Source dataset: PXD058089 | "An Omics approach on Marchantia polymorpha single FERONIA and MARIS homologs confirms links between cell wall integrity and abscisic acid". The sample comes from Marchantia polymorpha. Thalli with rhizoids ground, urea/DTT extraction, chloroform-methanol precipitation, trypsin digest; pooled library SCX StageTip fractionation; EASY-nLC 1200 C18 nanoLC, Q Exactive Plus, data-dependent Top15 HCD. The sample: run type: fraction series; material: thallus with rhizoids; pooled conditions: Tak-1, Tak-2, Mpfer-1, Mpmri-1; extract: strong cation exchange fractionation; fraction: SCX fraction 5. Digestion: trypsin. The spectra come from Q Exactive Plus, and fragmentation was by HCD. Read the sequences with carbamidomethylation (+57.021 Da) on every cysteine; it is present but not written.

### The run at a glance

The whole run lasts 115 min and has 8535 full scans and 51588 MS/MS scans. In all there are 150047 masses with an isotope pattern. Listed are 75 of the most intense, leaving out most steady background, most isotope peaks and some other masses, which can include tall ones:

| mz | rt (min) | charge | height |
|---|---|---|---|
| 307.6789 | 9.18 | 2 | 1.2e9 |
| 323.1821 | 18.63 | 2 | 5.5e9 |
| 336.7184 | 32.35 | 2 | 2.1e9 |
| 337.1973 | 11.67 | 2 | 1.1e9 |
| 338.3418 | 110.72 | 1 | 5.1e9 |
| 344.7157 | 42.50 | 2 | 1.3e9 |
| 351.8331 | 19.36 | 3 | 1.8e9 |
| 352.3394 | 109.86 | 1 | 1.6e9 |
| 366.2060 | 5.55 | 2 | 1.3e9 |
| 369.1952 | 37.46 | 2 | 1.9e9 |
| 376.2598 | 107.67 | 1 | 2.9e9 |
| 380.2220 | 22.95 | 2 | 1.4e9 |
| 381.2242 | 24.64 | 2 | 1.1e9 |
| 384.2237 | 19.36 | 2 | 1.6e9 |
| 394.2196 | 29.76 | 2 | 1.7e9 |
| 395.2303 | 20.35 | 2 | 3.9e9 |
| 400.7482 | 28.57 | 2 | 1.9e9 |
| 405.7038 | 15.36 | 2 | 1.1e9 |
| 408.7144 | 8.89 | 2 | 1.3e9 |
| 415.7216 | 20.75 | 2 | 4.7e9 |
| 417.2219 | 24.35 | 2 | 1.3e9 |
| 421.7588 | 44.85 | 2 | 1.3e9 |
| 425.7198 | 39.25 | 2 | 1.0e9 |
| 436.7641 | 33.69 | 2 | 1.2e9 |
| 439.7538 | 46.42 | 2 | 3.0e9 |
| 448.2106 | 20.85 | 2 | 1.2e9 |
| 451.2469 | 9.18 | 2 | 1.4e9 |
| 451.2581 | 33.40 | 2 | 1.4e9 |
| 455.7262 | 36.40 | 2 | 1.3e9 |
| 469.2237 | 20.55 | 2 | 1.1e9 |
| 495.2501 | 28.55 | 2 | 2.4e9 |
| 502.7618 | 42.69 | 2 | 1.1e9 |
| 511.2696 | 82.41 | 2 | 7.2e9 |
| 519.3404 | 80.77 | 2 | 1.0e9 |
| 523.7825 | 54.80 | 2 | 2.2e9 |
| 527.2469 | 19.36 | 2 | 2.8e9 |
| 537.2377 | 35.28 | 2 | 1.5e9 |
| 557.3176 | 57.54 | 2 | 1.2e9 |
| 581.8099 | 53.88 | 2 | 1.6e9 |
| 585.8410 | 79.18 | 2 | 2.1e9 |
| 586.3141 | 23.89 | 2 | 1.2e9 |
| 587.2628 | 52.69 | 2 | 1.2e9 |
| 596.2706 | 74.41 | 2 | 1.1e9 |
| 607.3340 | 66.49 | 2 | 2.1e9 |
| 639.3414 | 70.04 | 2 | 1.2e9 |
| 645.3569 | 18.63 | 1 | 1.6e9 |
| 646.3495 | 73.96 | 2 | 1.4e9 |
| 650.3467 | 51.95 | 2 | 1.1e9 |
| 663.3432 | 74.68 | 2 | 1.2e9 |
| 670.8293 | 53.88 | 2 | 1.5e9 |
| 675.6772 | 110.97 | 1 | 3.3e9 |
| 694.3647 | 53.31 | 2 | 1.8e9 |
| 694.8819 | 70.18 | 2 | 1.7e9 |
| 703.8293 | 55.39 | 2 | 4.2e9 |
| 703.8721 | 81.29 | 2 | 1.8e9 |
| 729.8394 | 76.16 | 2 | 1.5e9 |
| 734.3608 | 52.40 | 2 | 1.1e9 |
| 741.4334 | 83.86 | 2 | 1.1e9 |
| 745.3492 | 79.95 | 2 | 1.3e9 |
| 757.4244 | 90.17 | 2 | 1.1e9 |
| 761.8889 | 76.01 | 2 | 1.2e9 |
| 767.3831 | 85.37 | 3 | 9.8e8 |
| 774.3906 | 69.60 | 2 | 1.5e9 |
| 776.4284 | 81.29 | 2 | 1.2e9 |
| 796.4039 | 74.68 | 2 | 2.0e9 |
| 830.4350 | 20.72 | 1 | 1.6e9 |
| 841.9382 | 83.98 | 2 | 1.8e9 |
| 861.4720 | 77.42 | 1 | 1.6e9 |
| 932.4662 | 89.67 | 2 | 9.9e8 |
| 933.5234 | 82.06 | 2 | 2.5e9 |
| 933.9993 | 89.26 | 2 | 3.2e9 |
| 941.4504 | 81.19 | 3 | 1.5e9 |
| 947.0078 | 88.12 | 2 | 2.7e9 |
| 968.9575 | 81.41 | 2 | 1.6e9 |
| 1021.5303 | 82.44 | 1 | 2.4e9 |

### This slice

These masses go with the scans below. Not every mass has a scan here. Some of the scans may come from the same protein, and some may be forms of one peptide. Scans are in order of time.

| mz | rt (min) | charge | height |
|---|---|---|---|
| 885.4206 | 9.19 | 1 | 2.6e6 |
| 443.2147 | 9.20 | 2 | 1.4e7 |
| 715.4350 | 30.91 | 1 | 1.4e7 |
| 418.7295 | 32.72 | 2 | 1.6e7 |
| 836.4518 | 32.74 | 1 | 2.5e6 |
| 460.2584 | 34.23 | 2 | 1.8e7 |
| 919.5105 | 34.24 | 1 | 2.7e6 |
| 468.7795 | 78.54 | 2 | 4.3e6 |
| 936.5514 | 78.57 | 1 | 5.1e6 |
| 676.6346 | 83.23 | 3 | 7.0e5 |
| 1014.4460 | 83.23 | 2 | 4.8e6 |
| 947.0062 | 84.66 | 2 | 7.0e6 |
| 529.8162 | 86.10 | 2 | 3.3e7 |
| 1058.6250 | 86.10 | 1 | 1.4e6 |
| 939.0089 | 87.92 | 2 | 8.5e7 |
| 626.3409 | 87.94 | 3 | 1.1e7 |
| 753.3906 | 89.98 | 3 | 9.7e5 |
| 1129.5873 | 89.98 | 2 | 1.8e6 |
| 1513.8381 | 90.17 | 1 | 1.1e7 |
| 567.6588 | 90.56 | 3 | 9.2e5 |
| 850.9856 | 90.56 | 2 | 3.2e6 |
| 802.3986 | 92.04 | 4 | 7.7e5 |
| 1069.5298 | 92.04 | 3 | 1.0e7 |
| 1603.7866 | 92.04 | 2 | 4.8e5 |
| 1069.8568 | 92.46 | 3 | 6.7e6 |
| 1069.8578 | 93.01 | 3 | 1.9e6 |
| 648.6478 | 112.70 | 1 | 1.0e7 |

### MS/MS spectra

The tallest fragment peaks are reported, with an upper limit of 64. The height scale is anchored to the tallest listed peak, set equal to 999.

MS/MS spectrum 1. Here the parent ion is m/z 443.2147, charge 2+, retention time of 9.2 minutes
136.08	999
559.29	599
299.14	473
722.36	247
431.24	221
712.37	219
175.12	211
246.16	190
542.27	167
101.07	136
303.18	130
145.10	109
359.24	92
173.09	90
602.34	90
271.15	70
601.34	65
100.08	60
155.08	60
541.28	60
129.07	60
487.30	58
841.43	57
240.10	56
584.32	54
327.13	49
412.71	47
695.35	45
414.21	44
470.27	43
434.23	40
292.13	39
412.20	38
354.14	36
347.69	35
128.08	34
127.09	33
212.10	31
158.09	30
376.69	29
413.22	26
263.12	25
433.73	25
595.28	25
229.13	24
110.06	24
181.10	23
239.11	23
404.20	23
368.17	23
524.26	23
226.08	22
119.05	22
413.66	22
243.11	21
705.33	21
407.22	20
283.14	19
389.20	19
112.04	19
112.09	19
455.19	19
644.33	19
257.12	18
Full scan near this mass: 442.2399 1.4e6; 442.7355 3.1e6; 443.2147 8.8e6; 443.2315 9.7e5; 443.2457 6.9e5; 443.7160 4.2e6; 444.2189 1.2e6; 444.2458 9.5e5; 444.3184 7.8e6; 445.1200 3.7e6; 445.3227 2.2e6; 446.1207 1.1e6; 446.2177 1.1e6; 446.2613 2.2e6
Likeliest peptide: YYQQGAR - near certain
From: Fructose-bisphosphate aldolase (AXG93_684s1190, A0A176W6T7)
Fragment matches: 175.12 y_1, 246.16 y_2, 303.18 y_3, 431.24 y_4, 559.29 y_5, 722.36 y_6, 327.13 b_2, 455.19 b_3, 158.09 y_1-NH3, 229.13 y_2-NH3, 413.22 y_4-H2O, 414.21 y_4-NH3, 542.27 y_5-NH3, 705.33 y_6-NH3, 299.14 a_2, 129.07 int GA, 257.12 int QQ, 292.13 int YQ, 101.07 imm Q, 112.09 imm R-NH3, 136.08 imm Y

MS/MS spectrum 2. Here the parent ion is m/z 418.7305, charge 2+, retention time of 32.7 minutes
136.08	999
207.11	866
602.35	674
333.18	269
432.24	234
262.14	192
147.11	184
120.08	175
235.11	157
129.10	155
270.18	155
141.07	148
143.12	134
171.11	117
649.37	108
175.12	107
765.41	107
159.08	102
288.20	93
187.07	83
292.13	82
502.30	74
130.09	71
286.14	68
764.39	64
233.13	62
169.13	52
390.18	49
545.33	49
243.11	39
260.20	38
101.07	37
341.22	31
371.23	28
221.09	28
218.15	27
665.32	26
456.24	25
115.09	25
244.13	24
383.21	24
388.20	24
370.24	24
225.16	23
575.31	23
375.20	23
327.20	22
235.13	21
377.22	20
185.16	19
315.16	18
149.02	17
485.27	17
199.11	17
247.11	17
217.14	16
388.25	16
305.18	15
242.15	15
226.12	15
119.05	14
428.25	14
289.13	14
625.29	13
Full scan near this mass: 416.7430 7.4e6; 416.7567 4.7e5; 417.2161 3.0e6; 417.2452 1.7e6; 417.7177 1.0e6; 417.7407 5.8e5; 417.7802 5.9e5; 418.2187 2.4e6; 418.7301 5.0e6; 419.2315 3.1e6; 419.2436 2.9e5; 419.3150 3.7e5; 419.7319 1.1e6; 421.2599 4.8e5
Likeliest peptide: AYGIVADK - near certain
From: GDSL esterase/lipase (AXG93_3902s1080, A0A176WCY0)
Fragment matches: 147.11 y_1, 262.14 y_2, 333.18 y_3, 432.24 y_4, 545.33 y_5, 602.35 y_6, 765.41 y_7, 383.21 y_7++, 235.11 b_2, 292.13 b_3, 129.10 y_1-H2O, 130.09 y_1-NH3, 244.13 y_2-H2O, 315.16 y_3-H2O, 207.11 a_2, 143.12 int GI-CO, 159.08 int AD-CO, 171.11 int GI, 187.07 int AD, 221.09 int YG, 270.18 int GIV, 286.14 int VAD, 341.22 int GIVA, 136.08 imm Y

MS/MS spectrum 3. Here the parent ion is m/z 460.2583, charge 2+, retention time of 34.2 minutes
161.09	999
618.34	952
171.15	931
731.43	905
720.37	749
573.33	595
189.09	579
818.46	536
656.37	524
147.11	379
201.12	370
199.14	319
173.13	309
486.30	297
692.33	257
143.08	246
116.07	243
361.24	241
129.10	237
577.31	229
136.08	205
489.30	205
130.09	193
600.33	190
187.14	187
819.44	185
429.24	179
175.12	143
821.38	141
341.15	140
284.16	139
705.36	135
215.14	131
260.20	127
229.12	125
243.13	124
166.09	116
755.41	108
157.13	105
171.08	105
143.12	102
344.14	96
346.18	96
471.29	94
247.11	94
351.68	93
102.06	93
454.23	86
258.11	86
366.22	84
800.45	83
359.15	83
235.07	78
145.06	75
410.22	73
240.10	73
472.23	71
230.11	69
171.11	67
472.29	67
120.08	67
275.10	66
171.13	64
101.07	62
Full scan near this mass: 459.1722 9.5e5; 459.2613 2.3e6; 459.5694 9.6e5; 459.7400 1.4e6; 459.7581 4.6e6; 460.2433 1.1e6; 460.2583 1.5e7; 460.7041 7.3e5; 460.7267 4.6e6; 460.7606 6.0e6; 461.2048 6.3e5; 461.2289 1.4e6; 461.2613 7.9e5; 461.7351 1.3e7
Likeliest peptide: TSIEQTLK - near certain
From: GDSL esterase/lipase (AXG93_3902s1080, A0A176WCY0)
Fragment matches: 147.11 y_1, 260.20 y_2, 361.24 y_3, 489.30 y_4, 618.34 y_5, 731.43 y_6, 366.22 y_6++, 818.46 y_7, 189.09 b_2, 129.10 y_1-H2O, 130.09 y_1-NH3, 471.29 y_4-H2O, 600.33 y_5-H2O, 800.45 y_7-H2O, 171.08 b_2-H2O, 284.16 b_3-H2O, 161.09 a_2, 341.15 int EQT-H2O, 359.15 int EQT, 101.07 imm Q, 102.06 imm E

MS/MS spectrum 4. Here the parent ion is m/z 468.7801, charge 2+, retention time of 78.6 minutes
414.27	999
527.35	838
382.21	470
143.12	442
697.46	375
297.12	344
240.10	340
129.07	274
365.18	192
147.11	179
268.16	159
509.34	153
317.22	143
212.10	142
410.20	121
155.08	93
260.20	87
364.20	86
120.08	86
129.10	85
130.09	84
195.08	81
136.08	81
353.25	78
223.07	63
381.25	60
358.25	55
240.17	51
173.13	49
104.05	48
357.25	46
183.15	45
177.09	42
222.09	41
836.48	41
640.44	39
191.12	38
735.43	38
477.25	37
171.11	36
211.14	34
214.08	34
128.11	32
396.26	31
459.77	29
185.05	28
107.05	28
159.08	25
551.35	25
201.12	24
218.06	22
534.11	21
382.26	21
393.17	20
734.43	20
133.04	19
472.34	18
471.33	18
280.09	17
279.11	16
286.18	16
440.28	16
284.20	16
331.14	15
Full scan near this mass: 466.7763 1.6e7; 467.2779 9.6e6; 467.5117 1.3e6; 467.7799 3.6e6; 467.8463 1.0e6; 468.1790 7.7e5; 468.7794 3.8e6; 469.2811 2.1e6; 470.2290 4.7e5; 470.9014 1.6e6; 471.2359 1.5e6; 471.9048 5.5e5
Likeliest peptide: [-17.0265]-QQGILPGIK - near certain
From: Fructose-bisphosphate aldolase (AXG93_684s1190, A0A176W6T7)
Fragment matches: 147.11 y_1, 260.20 y_2, 317.22 y_3, 414.27 y_4, 527.35 y_5, 640.44 y_6, 697.46 y_7, 240.10 b_2, 297.12 b_3, 410.20 b_4, 129.10 y_1-H2O, 130.09 y_1-NH3, 396.26 y_4-H2O, 222.09 b_2-H2O, 223.07 b_2-NH3, 279.11 b_3-H2O, 280.09 b_3-NH3, 393.17 b_4-NH3, 212.10 a_2, 382.21 a_4, 459.77 parent-H2O++, 143.12 int GI-CO, 155.08 int PG, 171.11 int GI, 183.15 int LP-CO, 211.14 int LP, 268.16 int LPG, 284.20 int GIL, 381.25 int GILP

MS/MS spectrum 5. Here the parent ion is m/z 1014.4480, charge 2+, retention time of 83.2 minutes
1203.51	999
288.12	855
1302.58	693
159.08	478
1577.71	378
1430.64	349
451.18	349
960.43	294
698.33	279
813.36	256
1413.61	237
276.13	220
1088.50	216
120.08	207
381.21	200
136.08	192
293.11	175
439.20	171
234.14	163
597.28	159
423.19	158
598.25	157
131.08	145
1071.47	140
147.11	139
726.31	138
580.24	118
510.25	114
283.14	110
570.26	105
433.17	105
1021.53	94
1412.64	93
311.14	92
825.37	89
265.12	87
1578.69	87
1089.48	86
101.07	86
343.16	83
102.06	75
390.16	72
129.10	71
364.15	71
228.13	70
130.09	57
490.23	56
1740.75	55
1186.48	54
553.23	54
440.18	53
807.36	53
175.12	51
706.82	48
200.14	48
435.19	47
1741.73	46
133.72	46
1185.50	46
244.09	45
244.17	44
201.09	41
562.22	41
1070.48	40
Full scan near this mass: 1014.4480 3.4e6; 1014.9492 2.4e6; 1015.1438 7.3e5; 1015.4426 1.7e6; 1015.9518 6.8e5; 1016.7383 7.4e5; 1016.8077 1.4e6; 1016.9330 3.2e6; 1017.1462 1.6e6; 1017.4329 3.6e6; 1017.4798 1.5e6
Likeliest peptide: SAEYFQVDQFDTSEFSK - near certain
From: DUF6816 domain-containing protein (Mp_6g09330, A0AAF6BQ70)
Fragment matches: 147.11 y_1, 234.14 y_2, 381.21 y_3, 510.25 y_4, 597.28 y_5, 698.33 y_6, 813.36 y_7, 960.43 y_8, 1088.50 y_9, 1203.51 y_10, 1302.58 y_11, 1430.64 y_12, 1577.71 y_13, 159.08 b_2, 288.12 b_3, 451.18 b_4, 598.25 b_5, 726.31 b_6, 825.37 b_7, 129.10 y_1-H2O, 130.09 y_1-NH3, 1070.48 y_9-H2O, 1071.47 y_9-NH3, 1185.50 y_10-H2O, 1186.48 y_10-NH3, 1412.64 y_12-H2O, 706.82 y_12-H2O++, 433.17 b_4-H2O, 580.24 b_5-H2O, 807.36 b_7-H2O, 131.08 a_2, 423.19 a_4, 570.26 a_5, 200.14 int QV-CO, 201.09 int AE, 228.13 int QV, 244.09 int DQ, 265.12 int EY-CO, 276.13 int FQ, 283.14 int YF-CO, 293.11 int EY, 311.14 int YF, 343.16 int QVD, 364.15 int AEY, 439.20 int YFQ, 440.18 int EYF, 490.23 int FQVD, 101.07 imm Q, 102.06 imm E, 120.08 imm F, 136.08 imm Y

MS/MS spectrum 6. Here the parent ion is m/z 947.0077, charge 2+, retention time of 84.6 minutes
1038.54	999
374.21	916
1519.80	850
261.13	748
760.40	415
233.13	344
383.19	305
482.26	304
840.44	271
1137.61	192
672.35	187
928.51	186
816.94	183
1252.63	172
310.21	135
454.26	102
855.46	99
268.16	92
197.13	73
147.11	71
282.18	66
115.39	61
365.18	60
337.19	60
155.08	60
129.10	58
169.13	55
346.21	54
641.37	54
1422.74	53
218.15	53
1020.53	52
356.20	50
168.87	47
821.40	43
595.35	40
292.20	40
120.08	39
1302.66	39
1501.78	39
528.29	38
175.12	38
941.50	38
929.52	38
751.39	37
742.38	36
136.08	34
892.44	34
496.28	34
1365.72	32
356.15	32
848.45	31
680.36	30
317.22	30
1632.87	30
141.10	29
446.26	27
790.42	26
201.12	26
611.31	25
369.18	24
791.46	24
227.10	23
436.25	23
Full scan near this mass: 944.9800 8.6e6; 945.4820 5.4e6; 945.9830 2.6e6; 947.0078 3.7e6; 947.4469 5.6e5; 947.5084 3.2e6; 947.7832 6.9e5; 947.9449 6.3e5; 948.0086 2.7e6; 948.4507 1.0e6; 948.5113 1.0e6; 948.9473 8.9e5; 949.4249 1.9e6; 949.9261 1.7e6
Likeliest peptide: M[+15.9949]ILPGLDVPTPAPEEVAK - near certain
From: Fructose-bisphosphate aldolase (AXG93_684s1190, A0A176W6T7)
Fragment matches: 147.11 y_1, 218.15 y_2, 317.22 y_3, 446.26 y_4, 672.35 y_6, 840.44 y_8, 941.50 y_9, 1038.54 y_10, 1137.61 y_11, 1252.63 y_12, 1365.72 y_13, 1422.74 y_14, 1519.80 y_15, 760.40 y_15++, 1632.87 y_16, 816.94 y_16++, 261.13 b_2, 374.21 b_3, 528.29 b_5, 641.37 b_6, 855.46 b_8, 129.10 y_1-H2O, 201.12 y_2-NH3, 1020.53 y_10-H2O, 1501.78 y_15-H2O, 751.39 y_15-H2O++, 197.13 b_2-CH4SO, 310.21 b_3-CH4SO, 356.20 b_3-H2O, 233.13 a_2, 346.21 a_3, 155.08 int PG, 227.10 int PE, 268.16 int LPG, 356.15 int PEE, 383.19 int PGLD, 482.26 int PGLDV

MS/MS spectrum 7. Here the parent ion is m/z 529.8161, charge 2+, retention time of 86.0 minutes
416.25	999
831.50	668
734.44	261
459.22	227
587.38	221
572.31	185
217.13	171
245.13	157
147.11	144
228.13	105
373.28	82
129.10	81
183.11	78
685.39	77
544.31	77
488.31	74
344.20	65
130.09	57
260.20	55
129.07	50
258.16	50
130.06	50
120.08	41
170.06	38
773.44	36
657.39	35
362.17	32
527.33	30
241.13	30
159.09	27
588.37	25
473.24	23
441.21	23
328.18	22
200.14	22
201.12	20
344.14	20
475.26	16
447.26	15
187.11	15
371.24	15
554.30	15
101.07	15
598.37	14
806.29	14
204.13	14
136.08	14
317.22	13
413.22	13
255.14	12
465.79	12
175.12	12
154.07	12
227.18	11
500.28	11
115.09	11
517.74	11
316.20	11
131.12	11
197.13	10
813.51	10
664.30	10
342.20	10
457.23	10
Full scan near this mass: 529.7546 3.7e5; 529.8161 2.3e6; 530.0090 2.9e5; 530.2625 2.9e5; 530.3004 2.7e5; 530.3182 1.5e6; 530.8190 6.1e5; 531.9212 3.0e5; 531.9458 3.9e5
Likeliest peptide: AGVPFVDILK - near certain
From: Fructose-bisphosphate aldolase (AXG93_684s1190, A0A176W6T7)
Fragment matches: 147.11 y_1, 260.20 y_2, 373.28 y_3, 488.31 y_4, 587.38 y_5, 734.44 y_6, 831.50 y_7, 416.25 y_7++, 465.79 y_8++, 129.07 b_2, 228.13 b_3, 129.10 y_1-H2O, 130.09 y_1-NH3, 101.07 a_2, 200.14 a_3, 197.13 int VP, 217.13 int PF-CO, 227.18 int IL, 245.13 int PF, 328.18 int VDI, 342.20 int DIL, 344.20 int VPF, 362.17 int FVD, 459.22 int PFVD, 475.26 int FVDI, 572.31 int PFVDI, 685.39 int PFVDIL, 120.08 imm F

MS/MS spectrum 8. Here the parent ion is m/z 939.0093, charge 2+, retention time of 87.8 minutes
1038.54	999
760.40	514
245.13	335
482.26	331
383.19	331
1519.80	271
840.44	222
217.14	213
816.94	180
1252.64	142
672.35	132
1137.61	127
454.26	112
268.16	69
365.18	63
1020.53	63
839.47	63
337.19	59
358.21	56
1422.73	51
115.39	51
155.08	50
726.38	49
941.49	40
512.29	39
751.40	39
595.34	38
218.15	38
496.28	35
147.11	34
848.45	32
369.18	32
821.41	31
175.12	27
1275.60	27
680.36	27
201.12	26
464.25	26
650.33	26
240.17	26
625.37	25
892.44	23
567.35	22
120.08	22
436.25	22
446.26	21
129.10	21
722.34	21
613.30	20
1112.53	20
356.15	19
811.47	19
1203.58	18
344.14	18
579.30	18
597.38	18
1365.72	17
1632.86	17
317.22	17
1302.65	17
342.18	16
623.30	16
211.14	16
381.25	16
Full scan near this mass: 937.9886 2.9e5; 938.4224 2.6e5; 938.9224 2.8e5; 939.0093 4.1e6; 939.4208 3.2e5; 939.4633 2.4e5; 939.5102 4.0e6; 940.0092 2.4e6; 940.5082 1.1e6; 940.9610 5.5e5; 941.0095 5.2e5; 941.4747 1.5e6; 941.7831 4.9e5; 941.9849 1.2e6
Compared with scan 6, the neutral mass is about 16.00 Da lighter. The peaks in common include scan 6's y_9, y_10, y_11, y_12, y_13, y_15, y_15++ and y_16++. Moved by the same mass: scan 6's b_2 to 245.13, b_3 to 358.21, b_5 to 512.29, b_6 to 625.37, b_8 to 839.47.
Likeliest peptide: MILPGLDVPTPAPEEVAK - near certain
From: Fructose-bisphosphate aldolase (AXG93_684s1190, A0A176W6T7)
Fragment matches: 147.11 y_1, 218.15 y_2, 317.22 y_3, 446.26 y_4, 672.35 y_6, 840.44 y_8, 941.49 y_9, 1038.54 y_10, 1137.61 y_11, 1252.64 y_12, 1365.72 y_13, 1519.80 y_15, 760.40 y_15++, 816.94 y_16++, 245.13 b_2, 358.21 b_3, 512.29 b_5, 625.37 b_6, 839.47 b_8, 129.10 y_1-H2O, 201.12 y_2-NH3, 1020.53 y_10-H2O, 751.40 y_15-H2O++, 217.14 a_2, 597.38 a_6, 811.47 a_8, 155.08 int PG, 211.14 int LP, 268.16 int LPG, 356.15 int PEE, 381.25 int ILPG, 383.19 int PGLD, 464.25 int PTPAP, 482.26 int PGLDV, 623.30 int PAPEEV

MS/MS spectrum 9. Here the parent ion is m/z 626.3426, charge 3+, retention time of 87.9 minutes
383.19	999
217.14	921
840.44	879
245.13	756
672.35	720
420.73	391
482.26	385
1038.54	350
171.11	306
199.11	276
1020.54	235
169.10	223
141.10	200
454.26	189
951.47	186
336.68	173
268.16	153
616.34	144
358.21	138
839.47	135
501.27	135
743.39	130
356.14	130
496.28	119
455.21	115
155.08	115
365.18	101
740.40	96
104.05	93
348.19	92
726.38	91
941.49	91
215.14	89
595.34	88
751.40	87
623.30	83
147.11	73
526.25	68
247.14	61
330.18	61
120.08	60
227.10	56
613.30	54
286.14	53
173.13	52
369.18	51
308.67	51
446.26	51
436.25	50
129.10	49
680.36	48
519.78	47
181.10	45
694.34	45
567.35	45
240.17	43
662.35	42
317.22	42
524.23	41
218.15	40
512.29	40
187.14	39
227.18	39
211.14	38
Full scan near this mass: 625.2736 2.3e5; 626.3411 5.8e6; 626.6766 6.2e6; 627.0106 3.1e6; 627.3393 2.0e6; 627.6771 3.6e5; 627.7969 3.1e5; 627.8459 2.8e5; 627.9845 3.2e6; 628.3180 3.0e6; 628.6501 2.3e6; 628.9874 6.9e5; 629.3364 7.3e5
The same neutral mass as scan 8, at another charge and at about the same time. The peaks in common include that scan's y_1, y_2, y_3, y_4, y_6, y_8, y_9 and y_10.
Likeliest peptide: MILPGLDVPTPAPEEVAK - near certain
From: Fructose-bisphosphate aldolase (AXG93_684s1190, A0A176W6T7)
Fragment matches: 147.11 y_1, 218.15 y_2, 317.22 y_3, 446.26 y_4, 672.35 y_6, 336.68 y_6++, 743.39 y_7, 840.44 y_8, 420.73 y_8++, 941.49 y_9, 1038.54 y_10, 519.78 y_10++, 245.13 b_2, 358.21 b_3, 512.29 b_5, 740.40 b_7, 839.47 b_8, 129.10 y_1-H2O, 1020.54 y_10-H2O, 751.40 y_15-H2O++, 217.14 a_2, 141.10 int PA-CO, 155.08 int PG, 169.10 int PA, 171.11 int GL, 181.10 int PT-H2O, 199.11 int PT, 211.14 int LP, 227.10 int PE, 227.18 int IL, 268.16 int LPG, 286.14 int GLD, 356.14 int PEE, 383.19 int PGLD, 455.21 int PEEV, 482.26 int PGLDV, 524.23 int PAPEE, 526.25 int PEEVA, 623.30 int PAPEEV, 104.05 imm M

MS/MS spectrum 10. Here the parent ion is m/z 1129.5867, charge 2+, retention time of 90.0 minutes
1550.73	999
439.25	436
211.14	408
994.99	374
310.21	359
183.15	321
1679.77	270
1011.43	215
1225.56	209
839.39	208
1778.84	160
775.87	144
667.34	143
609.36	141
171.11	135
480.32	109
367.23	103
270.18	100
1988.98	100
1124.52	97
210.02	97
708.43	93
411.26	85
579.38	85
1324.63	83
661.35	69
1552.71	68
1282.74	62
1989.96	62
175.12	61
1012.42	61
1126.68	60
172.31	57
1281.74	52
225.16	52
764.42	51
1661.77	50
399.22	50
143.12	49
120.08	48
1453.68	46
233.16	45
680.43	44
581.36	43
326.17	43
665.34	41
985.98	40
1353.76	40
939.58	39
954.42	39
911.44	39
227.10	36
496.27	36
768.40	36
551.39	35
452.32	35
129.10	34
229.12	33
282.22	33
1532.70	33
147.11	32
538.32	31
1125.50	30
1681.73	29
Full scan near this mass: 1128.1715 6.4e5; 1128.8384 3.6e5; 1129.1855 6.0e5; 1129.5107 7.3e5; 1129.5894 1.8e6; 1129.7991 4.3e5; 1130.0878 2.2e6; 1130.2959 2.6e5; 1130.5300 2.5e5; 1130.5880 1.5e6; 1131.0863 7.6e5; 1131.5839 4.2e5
Likeliest peptide: GLVPIVEPEVTLGDGDYSIER - near certain
From: Fructose-bisphosphate aldolase (AXG93_684s1190, A0A176W6T7)
Fragment matches: 175.12 y_1, 667.34 y_5, 839.39 y_7, 954.42 y_8, 1011.43 y_9, 1124.52 y_10, 1225.56 y_11, 1324.63 y_12, 1453.68 y_13, 1550.73 y_14, 775.87 y_14++, 1679.77 y_15, 1778.84 y_16, 1988.98 y_18, 994.99 y_18++, 171.11 b_2, 270.18 b_3, 367.23 b_4, 480.32 b_5, 579.38 b_6, 708.43 b_7, 1532.70 y_14-H2O, 1661.77 y_15-H2O, 985.98 y_18-H2O++, 143.12 a_2, 452.32 a_5, 551.39 a_6, 680.43 a_7, 183.15 int PI-CO, 211.14 int PI, 227.10 int EP, 229.12 int VE, 310.21 int LVP, 326.17 int VEP, 439.25 int PIVE, 665.34 int PIVEPE

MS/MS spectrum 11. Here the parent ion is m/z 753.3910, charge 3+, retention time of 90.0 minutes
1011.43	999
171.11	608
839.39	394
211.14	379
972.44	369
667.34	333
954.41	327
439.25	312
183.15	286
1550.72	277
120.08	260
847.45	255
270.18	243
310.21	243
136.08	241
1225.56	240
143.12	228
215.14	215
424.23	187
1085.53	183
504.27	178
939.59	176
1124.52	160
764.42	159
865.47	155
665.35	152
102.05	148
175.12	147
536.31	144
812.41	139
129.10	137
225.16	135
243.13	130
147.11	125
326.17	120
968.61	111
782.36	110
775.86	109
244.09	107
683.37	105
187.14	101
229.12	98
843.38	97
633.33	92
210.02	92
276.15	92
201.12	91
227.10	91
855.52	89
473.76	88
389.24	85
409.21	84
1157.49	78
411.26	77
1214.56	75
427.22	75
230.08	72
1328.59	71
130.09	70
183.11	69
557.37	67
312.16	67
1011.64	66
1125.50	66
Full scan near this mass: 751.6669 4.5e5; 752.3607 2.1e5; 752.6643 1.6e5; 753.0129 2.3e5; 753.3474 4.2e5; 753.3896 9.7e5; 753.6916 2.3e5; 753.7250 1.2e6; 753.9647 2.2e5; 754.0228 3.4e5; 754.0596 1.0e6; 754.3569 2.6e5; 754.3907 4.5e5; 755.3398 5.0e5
The same neutral mass as scan 10, at another charge and at about the same time. The peaks in common include that scan's y_5, y_7, y_8, y_9, y_10, y_11, y_14 and y_14++.
Likeliest peptide: GLVPIVEPEVTLGDGDYSIER - near certain
From: Fructose-bisphosphate aldolase (AXG93_684s1190, A0A176W6T7)
Fragment matches: 175.12 y_1, 504.27 y_4, 667.34 y_5, 782.36 y_6, 839.39 y_7, 954.41 y_8, 1011.43 y_9, 1124.52 y_10, 1225.56 y_11, 1550.72 y_14, 775.86 y_14++, 171.11 b_2, 270.18 b_3, 143.12 a_2, 183.11 int VT-H2O, 183.15 int PI-CO, 187.14 int TL-CO, 201.12 int VT, 211.14 int PI, 215.14 int TL, 227.10 int EP, 229.12 int VE, 230.08 int GDG, 243.13 int IE, 310.21 int LVP, 326.17 int VEP, 439.25 int PIVE, 536.31 int PIVEP, 665.35 int PIVEPE, 102.05 imm E, 136.08 imm Y

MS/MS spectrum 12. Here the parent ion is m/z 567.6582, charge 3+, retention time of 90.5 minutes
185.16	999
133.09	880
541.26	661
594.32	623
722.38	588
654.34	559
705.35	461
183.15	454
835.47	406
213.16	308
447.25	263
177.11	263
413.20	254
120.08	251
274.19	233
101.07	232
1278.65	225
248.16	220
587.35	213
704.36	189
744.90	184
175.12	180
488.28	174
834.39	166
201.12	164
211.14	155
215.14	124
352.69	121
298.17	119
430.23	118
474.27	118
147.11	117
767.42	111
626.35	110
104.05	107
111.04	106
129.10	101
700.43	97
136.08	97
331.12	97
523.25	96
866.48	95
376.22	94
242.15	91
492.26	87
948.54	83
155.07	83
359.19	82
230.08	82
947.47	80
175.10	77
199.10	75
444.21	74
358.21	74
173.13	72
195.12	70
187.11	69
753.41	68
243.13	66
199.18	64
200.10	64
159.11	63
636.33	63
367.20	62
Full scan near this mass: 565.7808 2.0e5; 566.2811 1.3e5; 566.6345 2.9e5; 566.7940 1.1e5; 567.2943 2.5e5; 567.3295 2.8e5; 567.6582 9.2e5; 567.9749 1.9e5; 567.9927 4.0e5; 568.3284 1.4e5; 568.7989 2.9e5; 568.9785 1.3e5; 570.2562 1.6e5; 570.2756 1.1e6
Likeliest peptide: VIPLSDQILQFAQTK - near certain
From: GDSL esterase/lipase (AXG93_3902s1080, A0A176WCY0)
Fragment matches: 147.11 y_1, 248.16 y_2, 376.22 y_3, 447.25 y_4, 594.32 y_5, 722.38 y_6, 835.47 y_7, 948.54 y_8, 1278.65 y_11, 744.90 y_13++, 213.16 b_2, 753.41 b_7, 129.10 y_1-H2O, 358.21 y_3-H2O, 359.19 y_3-NH3, 430.23 y_4-NH3, 705.35 y_6-NH3, 352.69 y_6-H2O++, 185.16 a_2, 173.13 int LS-CO, 183.15 int IP-CO, 200.10 int AQ, 201.12 int LS, 211.14 int IP, 242.15 int QI, 298.17 int PLS, 331.12 int SDQ, 413.20 int PLSD, 444.21 int LSDQ, 541.26 int PLSDQ, 654.34 int PLSDQI, 101.07 imm Q, 120.08 imm F

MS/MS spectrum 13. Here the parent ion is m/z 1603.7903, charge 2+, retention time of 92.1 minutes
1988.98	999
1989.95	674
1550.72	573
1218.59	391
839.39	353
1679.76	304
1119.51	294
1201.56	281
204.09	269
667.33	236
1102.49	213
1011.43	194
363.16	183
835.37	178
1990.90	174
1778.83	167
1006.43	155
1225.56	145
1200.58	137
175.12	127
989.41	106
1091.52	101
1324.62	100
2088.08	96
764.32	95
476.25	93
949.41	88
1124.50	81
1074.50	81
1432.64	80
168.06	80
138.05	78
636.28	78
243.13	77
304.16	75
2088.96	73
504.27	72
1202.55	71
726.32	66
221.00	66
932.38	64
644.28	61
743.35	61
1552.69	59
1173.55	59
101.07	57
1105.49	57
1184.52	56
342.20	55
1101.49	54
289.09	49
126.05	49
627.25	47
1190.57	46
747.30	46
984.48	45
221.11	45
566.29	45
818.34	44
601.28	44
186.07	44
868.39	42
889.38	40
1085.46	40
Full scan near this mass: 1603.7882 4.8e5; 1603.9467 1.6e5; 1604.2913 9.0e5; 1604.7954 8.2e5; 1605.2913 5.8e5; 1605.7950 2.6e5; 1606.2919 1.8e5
Against scan 10, the neutral mass is about 948.41 Da heavier. Shared peaks include that scan's y_9, y_10, y_11, y_12, y_14, y_15, y_16 and y_18. Moved by the same mass: scan 10's b_2 to 1119.51 (b_10 here), b_3 to 1218.59 (b_11 here).
Likeliest peptide: YAQICQANGLVPIVEPEVTLGDGDYSIER - near certain
From: Fructose-bisphosphate aldolase (AXG93_684s1190, A0A176W6T7)
Fragment matches: 175.12 y_1, 304.16 y_2, 504.27 y_4, 667.33 y_5, 839.39 y_7, 1011.43 y_9, 1124.50 y_10, 1225.56 y_11, 1324.62 y_12, 1550.72 y_14, 1679.76 y_15, 1778.83 y_16, 1988.98 y_18, 363.16 b_3, 476.25 b_4, 636.28 b_5, 764.32 b_6, 835.37 b_7, 949.41 b_8, 1006.43 b_9, 1119.51 b_10, 1218.59 b_11, 747.30 b_6-NH3, 818.34 b_7-NH3, 932.38 b_8-NH3, 989.41 b_9-NH3, 1101.49 b_10-H2O, 1102.49 b_10-NH3, 1200.58 b_11-H2O, 1201.56 b_11-NH3, 1091.52 a_10, 243.13 int IE, 289.09 int CQ, 342.20 int IVE, 101.07 imm Q

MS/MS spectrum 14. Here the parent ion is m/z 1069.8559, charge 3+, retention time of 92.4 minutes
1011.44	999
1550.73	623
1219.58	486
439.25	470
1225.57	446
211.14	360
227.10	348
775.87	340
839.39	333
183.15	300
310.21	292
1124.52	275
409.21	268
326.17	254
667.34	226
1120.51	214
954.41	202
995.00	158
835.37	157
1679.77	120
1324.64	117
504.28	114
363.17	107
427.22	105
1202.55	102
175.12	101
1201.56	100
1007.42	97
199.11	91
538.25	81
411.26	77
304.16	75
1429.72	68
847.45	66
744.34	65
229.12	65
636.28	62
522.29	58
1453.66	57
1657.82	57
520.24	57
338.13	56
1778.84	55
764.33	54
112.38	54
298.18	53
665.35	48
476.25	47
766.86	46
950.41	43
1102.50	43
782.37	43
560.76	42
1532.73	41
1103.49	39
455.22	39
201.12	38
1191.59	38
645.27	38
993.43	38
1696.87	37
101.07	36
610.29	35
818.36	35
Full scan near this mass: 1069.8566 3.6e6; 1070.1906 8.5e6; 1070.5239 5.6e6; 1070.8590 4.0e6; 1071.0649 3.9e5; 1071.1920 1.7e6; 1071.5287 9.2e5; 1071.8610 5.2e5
Relative to scan 13, this peptide measures about 0.98 Da heavier. The peaks in common include that scan's y_7, y_9, y_10, y_11, y_12, y_14, y_15 and y_16. Shifted by that mass: scan 13's b_8 to 950.41, b_9 to 1007.42, b_10 to 1120.51, b_11 to 1219.58.
Likeliest peptide: YAQICQAN[+0.9840]GLVPIVEPEVTLGDGDYSIER - near certain
From: Fructose-bisphosphate aldolase (AXG93_684s1190, A0A176W6T7)
Fragment matches: 175.12 y_1, 304.16 y_2, 504.28 y_4, 667.34 y_5, 782.37 y_6, 839.39 y_7, 954.41 y_8, 1011.44 y_9, 1124.52 y_10, 1225.57 y_11, 1324.64 y_12, 1550.73 y_14, 775.87 y_14++, 1679.77 y_15, 1778.84 y_16, 995.00 y_18++, 363.17 b_3, 476.25 b_4, 636.28 b_5, 764.33 b_6, 835.37 b_7, 950.41 b_8, 1007.42 b_9, 1120.51 b_10, 1219.58 b_11, 1429.72 b_13, 1657.82 b_15, 993.43 y_9-H2O, 1532.73 y_14-H2O, 766.86 y_14-H2O++, 1102.50 b_10-H2O, 1103.49 b_10-NH3, 1201.56 b_11-H2O, 1202.55 b_11-NH3, 1191.59 a_11, 183.15 int PI-CO, 199.11 int EP-CO, 201.12 int VT, 211.14 int PI, 227.10 int EP, 229.12 int VE, 310.21 int LVP, 326.17 int VEP, 427.22 int PEVT, 439.25 int PIVE, 455.22 int VEPE, 665.35 int PIVEPE, 101.07 imm Q

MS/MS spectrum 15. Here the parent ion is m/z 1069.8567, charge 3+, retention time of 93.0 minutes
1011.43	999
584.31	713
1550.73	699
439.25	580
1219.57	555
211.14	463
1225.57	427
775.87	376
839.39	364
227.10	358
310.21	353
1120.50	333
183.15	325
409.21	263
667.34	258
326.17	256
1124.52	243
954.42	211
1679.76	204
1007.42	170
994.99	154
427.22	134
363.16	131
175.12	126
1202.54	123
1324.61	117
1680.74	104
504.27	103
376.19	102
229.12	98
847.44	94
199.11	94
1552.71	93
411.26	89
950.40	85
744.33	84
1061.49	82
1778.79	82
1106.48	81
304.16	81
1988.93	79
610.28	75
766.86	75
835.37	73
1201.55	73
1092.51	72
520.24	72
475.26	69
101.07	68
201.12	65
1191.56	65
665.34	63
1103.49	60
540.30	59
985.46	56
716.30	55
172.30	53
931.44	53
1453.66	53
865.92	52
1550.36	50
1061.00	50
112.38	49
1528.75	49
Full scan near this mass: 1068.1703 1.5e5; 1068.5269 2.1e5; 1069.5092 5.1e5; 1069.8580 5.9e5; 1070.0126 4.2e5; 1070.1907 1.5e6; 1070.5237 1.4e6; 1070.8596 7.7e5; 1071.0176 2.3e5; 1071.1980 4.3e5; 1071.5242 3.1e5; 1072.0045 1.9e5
Same precursor as scan 14. The peaks in common include scan 14's y_9, y_10, y_11, y_12, y_14, y_14++, y_15 and y_18++.
Likeliest peptide: YAQICQAN[+0.9840]GLVPIVEPEVTLGDGDYSIER - near certain
From: Fructose-bisphosphate aldolase (AXG93_684s1190, A0A176W6T7)
Fragment matches: 175.12 y_1, 304.16 y_2, 504.27 y_4, 667.34 y_5, 839.39 y_7, 954.42 y_8, 1011.43 y_9, 1124.52 y_10, 1225.57 y_11, 1324.61 y_12, 1453.66 y_13, 1550.73 y_14, 775.87 y_14++, 1679.76 y_15, 994.99 y_18++, 363.16 b_3, 835.37 b_7, 950.40 b_8, 1007.42 b_9, 1120.50 b_10, 1219.57 b_11, 766.86 y_14-H2O++, 1103.49 b_10-NH3, 1201.55 b_11-H2O, 1202.54 b_11-NH3, 1092.51 a_10, 183.15 int PI-CO, 199.11 int EP-CO, 201.12 int VT, 211.14 int PI, 227.10 int EP, 229.12 int VE, 310.21 int LVP, 326.17 int VEP, 427.22 int PEVT, 439.25 int PIVE, 540.30 int PEVTL, 665.34 int PIVEPE, 101.07 imm Q

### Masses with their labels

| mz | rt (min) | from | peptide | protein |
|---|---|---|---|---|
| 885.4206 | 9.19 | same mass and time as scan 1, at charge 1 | YYQQGAR | Fructose-bisphosphate aldolase (A0A176W6T7) |
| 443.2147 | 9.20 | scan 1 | YYQQGAR | Fructose-bisphosphate aldolase (A0A176W6T7) |
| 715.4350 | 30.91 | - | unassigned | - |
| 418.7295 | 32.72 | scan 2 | AYGIVADK | GDSL esterase/lipase (A0A176WCY0) |
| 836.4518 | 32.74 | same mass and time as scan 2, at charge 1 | AYGIVADK | GDSL esterase/lipase (A0A176WCY0) |
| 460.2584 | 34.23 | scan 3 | TSIEQTLK | GDSL esterase/lipase (A0A176WCY0) |
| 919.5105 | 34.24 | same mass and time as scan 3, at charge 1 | TSIEQTLK | GDSL esterase/lipase (A0A176WCY0) |
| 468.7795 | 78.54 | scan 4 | [-17.0265]-QQGILPGIK | Fructose-bisphosphate aldolase (A0A176W6T7) |
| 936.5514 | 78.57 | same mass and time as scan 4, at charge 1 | [-17.0265]-QQGILPGIK | Fructose-bisphosphate aldolase (A0A176W6T7) |
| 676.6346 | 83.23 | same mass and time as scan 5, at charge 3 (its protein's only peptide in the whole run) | SAEYFQVDQFDTSEFSK | DUF6816 domain-containing protein (A0AAF6BQ70) (rests on one peptide) |
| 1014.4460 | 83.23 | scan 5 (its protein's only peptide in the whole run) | SAEYFQVDQFDTSEFSK | DUF6816 domain-containing protein (A0AAF6BQ70) (rests on one peptide) |
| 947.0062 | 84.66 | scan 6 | M[+15.9949]ILPGLDVPTPAPEEVAK | Fructose-bisphosphate aldolase (A0A176W6T7) |
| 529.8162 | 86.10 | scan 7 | AGVPFVDILK | Fructose-bisphosphate aldolase (A0A176W6T7) |
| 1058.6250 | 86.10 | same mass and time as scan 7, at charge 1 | AGVPFVDILK | Fructose-bisphosphate aldolase (A0A176W6T7) |
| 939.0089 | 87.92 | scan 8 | MILPGLDVPTPAPEEVAK | Fructose-bisphosphate aldolase (A0A176W6T7) |
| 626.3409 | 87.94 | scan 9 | MILPGLDVPTPAPEEVAK | Fructose-bisphosphate aldolase (A0A176W6T7) |
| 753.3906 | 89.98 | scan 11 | GLVPIVEPEVTLGDGDYSIER | Fructose-bisphosphate aldolase (A0A176W6T7) |
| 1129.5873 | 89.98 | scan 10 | GLVPIVEPEVTLGDGDYSIER | Fructose-bisphosphate aldolase (A0A176W6T7) |
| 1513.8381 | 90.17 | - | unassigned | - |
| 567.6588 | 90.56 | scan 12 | VIPLSDQILQFAQTK | GDSL esterase/lipase (A0A176WCY0) |
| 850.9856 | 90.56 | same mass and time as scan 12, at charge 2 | VIPLSDQILQFAQTK | GDSL esterase/lipase (A0A176WCY0) |
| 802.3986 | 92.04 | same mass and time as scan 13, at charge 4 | YAQICQANGLVPIVEPEVTLGDGDYSIER | Fructose-bisphosphate aldolase (A0A176W6T7) |
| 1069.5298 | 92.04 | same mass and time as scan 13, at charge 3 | YAQICQANGLVPIVEPEVTLGDGDYSIER | Fructose-bisphosphate aldolase (A0A176W6T7) |
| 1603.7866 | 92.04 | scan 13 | YAQICQANGLVPIVEPEVTLGDGDYSIER | Fructose-bisphosphate aldolase (A0A176W6T7) |
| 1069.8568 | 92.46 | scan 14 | YAQICQAN[+0.9840]GLVPIVEPEVTLGDGDYSIER | Fructose-bisphosphate aldolase (A0A176W6T7) |
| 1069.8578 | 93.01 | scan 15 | YAQICQAN[+0.9840]GLVPIVEPEVTLGDGDYSIER | Fructose-bisphosphate aldolase (A0A176W6T7) |
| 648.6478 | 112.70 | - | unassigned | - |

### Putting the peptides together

- Scans 1, 4, 6, 7, 8, 9, 10, 11, 13, 14 and 15: 6 peptides of Fructose-bisphosphate aldolase (AXG93_684s1190, A0A176W6T7). These scans cover residues 164-182, 212-218, 249-277 and 309-326 of its 440 residues.
- Scans 2, 3 and 12: 3 peptides of GDSL esterase/lipase (AXG93_3902s1080, A0A176WCY0). These scans cover residues 165-187 and 377-384 of its 405 residues.